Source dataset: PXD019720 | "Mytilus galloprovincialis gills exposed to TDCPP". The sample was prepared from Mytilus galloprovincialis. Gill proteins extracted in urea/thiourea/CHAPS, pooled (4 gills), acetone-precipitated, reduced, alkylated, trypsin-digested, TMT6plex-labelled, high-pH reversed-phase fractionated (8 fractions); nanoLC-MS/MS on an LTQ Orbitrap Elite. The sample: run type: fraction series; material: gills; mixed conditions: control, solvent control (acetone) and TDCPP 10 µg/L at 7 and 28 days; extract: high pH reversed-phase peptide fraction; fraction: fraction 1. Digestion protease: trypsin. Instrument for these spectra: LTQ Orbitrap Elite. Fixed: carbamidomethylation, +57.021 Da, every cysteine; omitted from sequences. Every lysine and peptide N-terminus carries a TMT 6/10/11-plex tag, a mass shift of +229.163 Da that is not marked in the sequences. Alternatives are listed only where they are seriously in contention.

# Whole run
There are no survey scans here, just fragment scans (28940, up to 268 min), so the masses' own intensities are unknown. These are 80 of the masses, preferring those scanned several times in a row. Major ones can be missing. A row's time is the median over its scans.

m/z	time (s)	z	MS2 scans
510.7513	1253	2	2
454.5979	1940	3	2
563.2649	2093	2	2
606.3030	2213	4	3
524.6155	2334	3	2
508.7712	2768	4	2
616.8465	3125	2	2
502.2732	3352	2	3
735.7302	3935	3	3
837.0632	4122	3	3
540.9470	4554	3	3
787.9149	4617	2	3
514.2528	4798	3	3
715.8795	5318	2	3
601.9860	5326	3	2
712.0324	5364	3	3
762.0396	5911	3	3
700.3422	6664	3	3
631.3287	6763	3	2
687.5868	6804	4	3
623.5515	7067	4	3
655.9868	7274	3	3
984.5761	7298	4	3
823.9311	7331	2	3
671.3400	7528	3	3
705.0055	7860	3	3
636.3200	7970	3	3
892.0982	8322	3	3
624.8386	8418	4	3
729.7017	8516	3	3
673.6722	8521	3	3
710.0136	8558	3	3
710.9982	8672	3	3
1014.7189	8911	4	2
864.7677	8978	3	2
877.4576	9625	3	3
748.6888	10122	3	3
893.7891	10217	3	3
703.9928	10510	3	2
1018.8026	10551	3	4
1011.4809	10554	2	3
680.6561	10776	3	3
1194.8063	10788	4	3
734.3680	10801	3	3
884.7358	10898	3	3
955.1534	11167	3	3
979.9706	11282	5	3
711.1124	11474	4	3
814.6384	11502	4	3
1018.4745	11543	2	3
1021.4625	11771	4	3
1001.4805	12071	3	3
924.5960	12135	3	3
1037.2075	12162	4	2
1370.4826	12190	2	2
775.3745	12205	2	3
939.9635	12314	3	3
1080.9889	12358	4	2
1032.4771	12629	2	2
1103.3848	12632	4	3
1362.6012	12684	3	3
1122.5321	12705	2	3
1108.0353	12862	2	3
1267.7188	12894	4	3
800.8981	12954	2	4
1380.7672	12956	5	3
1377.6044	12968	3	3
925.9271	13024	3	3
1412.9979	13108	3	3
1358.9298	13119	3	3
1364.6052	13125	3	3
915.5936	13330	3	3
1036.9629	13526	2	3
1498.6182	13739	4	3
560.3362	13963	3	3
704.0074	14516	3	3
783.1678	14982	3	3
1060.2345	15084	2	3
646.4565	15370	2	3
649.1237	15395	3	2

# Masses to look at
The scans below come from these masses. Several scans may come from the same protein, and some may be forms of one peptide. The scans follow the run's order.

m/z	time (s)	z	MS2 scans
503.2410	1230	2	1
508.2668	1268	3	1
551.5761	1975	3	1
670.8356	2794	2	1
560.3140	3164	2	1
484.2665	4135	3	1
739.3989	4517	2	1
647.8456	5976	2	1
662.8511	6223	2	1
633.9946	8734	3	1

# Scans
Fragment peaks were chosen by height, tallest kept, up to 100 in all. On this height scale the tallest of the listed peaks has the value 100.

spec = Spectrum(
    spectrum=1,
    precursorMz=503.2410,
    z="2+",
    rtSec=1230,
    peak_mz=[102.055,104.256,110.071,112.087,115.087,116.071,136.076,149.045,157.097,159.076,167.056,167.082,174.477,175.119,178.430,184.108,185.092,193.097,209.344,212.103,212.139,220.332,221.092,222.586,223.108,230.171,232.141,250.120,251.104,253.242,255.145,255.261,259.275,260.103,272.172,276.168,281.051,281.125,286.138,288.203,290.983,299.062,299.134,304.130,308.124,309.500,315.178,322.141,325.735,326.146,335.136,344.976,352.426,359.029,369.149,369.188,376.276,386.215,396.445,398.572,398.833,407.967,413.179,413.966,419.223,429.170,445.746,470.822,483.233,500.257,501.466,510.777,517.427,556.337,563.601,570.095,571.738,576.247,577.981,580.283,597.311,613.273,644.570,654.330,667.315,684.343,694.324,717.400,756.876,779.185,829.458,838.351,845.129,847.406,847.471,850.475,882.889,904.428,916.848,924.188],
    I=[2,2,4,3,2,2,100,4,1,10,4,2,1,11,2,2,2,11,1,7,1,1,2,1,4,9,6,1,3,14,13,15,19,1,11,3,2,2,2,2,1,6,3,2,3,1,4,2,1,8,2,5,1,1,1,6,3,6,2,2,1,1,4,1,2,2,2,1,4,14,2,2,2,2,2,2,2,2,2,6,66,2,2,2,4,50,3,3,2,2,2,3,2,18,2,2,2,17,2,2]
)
Match: unassigned

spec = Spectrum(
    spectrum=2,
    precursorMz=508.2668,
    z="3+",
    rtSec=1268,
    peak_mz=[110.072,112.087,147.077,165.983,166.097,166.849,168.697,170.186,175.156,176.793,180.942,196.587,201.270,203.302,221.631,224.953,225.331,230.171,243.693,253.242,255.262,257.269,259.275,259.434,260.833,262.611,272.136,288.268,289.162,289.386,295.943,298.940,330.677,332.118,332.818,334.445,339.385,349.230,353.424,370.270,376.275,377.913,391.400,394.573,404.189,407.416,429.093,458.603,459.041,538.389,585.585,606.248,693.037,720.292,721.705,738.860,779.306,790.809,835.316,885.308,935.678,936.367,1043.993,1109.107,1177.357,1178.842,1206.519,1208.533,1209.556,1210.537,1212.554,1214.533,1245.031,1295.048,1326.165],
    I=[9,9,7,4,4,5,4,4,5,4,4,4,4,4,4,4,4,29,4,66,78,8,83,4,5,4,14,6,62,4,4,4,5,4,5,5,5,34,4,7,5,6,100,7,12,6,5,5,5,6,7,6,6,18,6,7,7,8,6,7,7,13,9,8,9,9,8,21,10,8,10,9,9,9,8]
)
Match: KTDNSDDNR (fairly confident)
From: VWFA domain-containing protein (MGAL_10B045153, A0A8B6F364)
Ion assignments: {"289.162": "y2", "404.189": "y3", "606.248": "y5", "720.292": "y6", "835.316": "y7", "936.367": "y8", "272.136": "y2-NH3", "112.087": "immonium R-NH3", "230.171": "whole tag"}

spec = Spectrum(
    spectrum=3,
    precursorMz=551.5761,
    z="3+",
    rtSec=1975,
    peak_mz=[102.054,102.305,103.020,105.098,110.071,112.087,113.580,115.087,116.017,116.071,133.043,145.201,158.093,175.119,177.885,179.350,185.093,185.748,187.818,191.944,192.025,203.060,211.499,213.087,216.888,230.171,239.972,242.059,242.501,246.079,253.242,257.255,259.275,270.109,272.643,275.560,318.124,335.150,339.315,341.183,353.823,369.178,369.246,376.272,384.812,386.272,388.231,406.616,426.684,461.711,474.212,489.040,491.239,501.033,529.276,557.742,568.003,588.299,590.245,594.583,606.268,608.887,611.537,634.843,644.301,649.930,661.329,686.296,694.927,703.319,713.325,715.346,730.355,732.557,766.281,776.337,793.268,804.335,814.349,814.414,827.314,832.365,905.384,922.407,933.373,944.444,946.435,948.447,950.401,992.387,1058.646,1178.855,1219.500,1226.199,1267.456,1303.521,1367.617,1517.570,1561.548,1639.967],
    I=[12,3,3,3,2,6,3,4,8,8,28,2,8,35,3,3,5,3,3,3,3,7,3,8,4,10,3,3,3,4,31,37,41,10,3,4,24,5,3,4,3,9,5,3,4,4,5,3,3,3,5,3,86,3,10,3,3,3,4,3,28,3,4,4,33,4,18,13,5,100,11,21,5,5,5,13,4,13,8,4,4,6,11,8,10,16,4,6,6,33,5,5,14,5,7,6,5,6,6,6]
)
Match: RCDCEPDGVCR (confident)
From: Uncharacterized protein (MGAL_10B001637, A0A8B6CB58)
Ion assignments: {"175.119": "y1", "335.150": "y2", "491.239": "y4", "606.268": "y5", "703.319": "y6", "832.365": "y7", "992.387": "y8", "1267.456": "y10", "386.272": "b1", "661.329": "b3", "950.401": "b5", "1219.500": "b8", "158.093": "y1-NH3", "318.124": "y2-NH3", "474.212": "y4-NH3", "686.296": "y6-NH3", "814.349": "y7-H2O", "529.276": "b2-NH3", "644.301": "b3-NH3", "804.335": "b4-NH3", "933.373": "b5-NH3", "922.407": "a5", "185.093": "int(PD-CO)", "213.087": "int(PD)", "270.109": "int(PDG)", "369.178": "int(PDGV)", "102.054": "immonium E", "112.087": "immonium R-NH3", "133.043": "immonium C(cam)", "230.171": "whole tag"}

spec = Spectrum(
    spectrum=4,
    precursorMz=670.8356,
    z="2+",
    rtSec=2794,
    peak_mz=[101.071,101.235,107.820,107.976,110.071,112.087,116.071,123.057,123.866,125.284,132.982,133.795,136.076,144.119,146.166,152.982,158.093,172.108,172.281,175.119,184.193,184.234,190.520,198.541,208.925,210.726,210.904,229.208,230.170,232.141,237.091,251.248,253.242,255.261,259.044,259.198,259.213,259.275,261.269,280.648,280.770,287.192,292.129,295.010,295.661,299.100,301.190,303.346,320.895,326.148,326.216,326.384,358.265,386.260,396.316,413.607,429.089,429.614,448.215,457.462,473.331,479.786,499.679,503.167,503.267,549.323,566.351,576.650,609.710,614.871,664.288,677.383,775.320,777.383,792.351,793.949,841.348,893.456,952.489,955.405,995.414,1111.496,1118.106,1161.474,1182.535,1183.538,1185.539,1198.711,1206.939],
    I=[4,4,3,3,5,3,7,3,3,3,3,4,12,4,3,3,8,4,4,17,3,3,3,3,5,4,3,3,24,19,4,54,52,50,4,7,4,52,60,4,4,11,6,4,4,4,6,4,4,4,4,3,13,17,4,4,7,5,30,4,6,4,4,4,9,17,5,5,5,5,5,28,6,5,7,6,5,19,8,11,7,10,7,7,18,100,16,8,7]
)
Match: GVYQTDSEGR (confident)
From: Sperm-associated antigen 16 protein (MGAL_10B035257, A0A8B6CBF6)
Ion assignments: {"175.119": "y1", "232.141": "y2", "448.215": "y4", "664.288": "y6", "792.351": "y7", "955.405": "y8", "287.192": "b1", "386.260": "b2", "549.323": "b3", "677.383": "b4", "893.456": "b6", "158.093": "y1-NH3", "775.320": "y7-NH3", "259.198": "a1", "358.265": "a2", "101.071": "immonium Q", "112.087": "immonium R-NH3", "136.076": "immonium Y", "230.170": "whole tag"}

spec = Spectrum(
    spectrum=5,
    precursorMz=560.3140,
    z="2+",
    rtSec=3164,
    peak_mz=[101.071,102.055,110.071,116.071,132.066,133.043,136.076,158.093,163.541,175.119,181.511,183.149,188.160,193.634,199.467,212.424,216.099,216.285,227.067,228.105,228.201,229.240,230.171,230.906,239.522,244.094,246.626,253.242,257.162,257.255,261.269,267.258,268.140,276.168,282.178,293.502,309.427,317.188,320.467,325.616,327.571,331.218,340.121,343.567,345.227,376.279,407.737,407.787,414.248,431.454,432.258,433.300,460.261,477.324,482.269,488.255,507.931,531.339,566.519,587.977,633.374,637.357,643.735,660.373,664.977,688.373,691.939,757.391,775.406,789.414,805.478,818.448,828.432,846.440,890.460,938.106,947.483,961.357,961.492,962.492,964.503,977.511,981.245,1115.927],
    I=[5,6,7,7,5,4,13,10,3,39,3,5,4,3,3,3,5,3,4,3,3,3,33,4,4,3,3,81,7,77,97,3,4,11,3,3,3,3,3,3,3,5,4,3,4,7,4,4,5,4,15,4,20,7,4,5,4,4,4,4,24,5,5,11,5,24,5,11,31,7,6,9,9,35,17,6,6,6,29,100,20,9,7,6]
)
Match: TEVESAVR (confident)
From: VWFA domain-containing protein (MGAL_10B045153, A0A8B6F364)
Ion assignments: {"175.119": "y1", "345.227": "y3", "432.258": "y4", "660.373": "y6", "789.414": "y7", "331.218": "b1", "460.261": "b2", "688.373": "b4", "775.406": "b5", "846.440": "b6", "158.093": "y1-NH3", "257.162": "y2-NH3", "414.248": "y4-H2O", "757.391": "b5-H2O", "828.432": "b6-H2O", "531.339": "a3", "818.448": "a6", "102.055": "immonium E", "230.171": "whole tag"}

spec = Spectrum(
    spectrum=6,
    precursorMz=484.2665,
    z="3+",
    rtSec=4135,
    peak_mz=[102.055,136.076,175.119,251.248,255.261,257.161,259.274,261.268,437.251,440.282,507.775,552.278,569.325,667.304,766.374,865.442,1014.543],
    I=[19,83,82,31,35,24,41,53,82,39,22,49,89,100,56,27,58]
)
Match: RAEVVDDYVR (confident)
From: Sperm-associated antigen 16 protein (MGAL_10B035257, A0A8B6CBF6)
Ion assignments: {"175.119": "y1", "437.251": "y3", "552.278": "y4", "667.304": "y5", "766.374": "y6", "865.442": "y7", "1014.543": "b7", "507.775": "b7++", "257.161": "y2-NH3", "440.282": "b2-NH3", "569.325": "b3-NH3", "102.055": "immonium E", "136.076": "immonium Y"}

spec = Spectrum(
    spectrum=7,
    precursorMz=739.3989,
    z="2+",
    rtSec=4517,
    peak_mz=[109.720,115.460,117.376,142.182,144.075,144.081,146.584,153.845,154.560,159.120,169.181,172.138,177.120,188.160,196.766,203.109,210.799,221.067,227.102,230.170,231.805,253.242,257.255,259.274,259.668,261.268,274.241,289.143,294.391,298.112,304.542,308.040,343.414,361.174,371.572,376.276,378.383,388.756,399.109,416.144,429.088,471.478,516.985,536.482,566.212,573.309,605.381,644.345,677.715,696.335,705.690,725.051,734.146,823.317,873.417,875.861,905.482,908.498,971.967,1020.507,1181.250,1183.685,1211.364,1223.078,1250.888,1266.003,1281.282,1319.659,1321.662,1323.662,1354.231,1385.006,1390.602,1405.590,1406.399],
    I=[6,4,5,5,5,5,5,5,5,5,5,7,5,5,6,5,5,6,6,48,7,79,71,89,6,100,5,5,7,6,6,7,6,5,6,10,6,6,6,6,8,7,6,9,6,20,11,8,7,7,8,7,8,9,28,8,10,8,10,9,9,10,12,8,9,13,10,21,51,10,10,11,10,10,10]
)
Match: LDDANDAGTK (fairly confident)
From: DNA topoisomerase 2 (MGAL_10B066694, A0A8B6FY98)
Ion assignments: {"376.276": "y1", "605.381": "y4", "905.482": "y7", "1020.507": "y8", "573.309": "b3", "644.345": "b4", "873.417": "b6", "230.170": "whole tag"}

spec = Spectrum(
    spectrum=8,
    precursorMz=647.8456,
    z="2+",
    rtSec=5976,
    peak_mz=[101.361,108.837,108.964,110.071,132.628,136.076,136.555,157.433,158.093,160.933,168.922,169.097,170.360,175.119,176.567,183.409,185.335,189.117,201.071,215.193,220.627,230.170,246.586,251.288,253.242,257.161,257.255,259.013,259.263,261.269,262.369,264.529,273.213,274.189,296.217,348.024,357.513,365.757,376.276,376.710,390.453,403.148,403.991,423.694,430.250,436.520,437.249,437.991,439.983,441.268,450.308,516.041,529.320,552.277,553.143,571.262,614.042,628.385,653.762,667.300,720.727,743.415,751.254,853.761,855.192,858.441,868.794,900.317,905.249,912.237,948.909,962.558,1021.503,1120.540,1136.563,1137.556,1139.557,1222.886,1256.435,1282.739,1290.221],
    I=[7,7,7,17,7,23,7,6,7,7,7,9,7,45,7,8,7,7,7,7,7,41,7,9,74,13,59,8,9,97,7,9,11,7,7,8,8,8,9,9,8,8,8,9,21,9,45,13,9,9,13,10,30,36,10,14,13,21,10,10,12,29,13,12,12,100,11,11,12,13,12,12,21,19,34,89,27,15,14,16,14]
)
Against scan 6, this peptide measures about 156.10 Da lighter. Shared peaks include that scan's y1, y3, y4 and y5. Shifted by that mass: that scan's b7 to 858.441 (b6 here).
Match: AEVVDDYVR (confident)
From: Sperm-associated antigen 16 protein (MGAL_10B035257, A0A8B6CBF6)
Ion assignments: {"175.119": "y1", "274.189": "y2", "437.249": "y3", "552.277": "y4", "667.300": "y5", "430.250": "b2", "529.320": "b3", "628.385": "b4", "743.415": "b5", "858.441": "b6", "1021.503": "b7", "158.093": "y1-NH3", "257.161": "y2-NH3", "273.213": "a1", "136.076": "immonium Y", "230.170": "whole tag"}

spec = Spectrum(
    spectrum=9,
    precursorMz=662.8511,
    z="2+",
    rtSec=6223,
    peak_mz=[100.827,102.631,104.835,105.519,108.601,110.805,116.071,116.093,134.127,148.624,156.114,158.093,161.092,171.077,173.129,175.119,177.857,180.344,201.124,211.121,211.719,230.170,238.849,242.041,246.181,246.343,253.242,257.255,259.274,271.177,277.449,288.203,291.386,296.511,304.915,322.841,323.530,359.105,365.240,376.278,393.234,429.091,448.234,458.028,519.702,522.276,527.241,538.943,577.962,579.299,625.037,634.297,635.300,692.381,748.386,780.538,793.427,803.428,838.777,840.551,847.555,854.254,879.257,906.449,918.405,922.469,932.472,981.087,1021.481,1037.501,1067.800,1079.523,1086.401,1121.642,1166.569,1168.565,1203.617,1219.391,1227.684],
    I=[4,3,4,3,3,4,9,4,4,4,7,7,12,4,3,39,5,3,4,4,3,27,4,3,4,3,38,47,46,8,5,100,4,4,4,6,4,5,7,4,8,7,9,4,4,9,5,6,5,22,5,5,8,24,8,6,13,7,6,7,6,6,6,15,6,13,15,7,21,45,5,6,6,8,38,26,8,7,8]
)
Match: YEGITEDIR (confident)
From: VWFA domain-containing protein (MGAL_10B045153, A0A8B6F364)
Ion assignments: {"175.119": "y1", "288.203": "y2", "803.428": "y7", "932.472": "y8", "393.234": "b1", "522.276": "b2", "579.299": "b3", "692.381": "b4", "793.427": "b5", "922.469": "b6", "1037.501": "b7", "158.093": "y1-NH3", "271.177": "y2-NH3", "365.240": "a1", "230.170": "whole tag"}

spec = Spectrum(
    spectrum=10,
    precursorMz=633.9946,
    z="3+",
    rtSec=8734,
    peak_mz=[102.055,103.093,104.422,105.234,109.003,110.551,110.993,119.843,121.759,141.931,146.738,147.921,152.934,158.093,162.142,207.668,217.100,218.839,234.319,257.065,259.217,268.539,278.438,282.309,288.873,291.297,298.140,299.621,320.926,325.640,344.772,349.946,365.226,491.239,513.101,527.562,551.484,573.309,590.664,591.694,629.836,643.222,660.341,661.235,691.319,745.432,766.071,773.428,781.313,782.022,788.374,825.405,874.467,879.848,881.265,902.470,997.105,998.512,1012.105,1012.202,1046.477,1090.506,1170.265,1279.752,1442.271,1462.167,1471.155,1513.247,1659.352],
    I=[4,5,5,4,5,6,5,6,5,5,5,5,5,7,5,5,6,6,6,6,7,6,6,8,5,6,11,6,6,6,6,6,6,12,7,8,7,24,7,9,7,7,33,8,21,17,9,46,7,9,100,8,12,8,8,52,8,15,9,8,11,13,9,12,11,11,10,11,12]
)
Match: IDDSLEPLPAEVCGR (confident)
From: UDP-N-acetylglucosamine diphosphorylase (MGAL_10B049153, A0A8B6DNN5)
Ion assignments: {"491.239": "y4", "691.319": "y6", "788.374": "y7", "998.512": "y9", "573.309": "b3", "660.341": "b4", "773.428": "b5", "902.470": "b6", "158.093": "y1-NH3", "745.432": "a5", "298.140": "int(PAE)", "102.055": "immonium E"}

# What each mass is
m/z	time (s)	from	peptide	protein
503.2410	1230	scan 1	unknown	-
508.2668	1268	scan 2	KTDNSDDNR	VWFA domain-containing protein (A0A8B6F364)
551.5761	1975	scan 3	RCDCEPDGVCR	Uncharacterized protein (A0A8B6CB58)
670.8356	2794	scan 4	GVYQTDSEGR	Sperm-associated antigen 16 protein (A0A8B6CBF6)
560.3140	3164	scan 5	TEVESAVR	VWFA domain-containing protein (A0A8B6F364)
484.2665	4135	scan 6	RAEVVDDYVR	Sperm-associated antigen 16 protein (A0A8B6CBF6)
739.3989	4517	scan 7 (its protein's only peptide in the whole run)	LDDANDAGTK	DNA topoisomerase 2 (A0A8B6FY98) (rests on one peptide)
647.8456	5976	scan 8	AEVVDDYVR	Sperm-associated antigen 16 protein (A0A8B6CBF6)
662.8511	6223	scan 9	YEGITEDIR	VWFA domain-containing protein (A0A8B6F364)
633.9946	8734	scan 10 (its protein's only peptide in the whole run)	IDDSLEPLPAEVCGR	UDP-N-acetylglucosamine diphosphorylase (A0A8B6DNN5) (rests on one peptide)

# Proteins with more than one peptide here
- Scans 2, 5 and 9: 3 peptides of VWFA domain-containing protein (MGAL_10B045153, A0A8B6F364). These scans cover residues 346-354, 655-663 and 864-871 of its 874 residues.
- Scans 4, 6 and 8: 3 peptides of Sperm-associated antigen 16 protein (MGAL_10B035257, A0A8B6CBF6). These scans cover residues 79-88 and 260-269 of its 616 residues.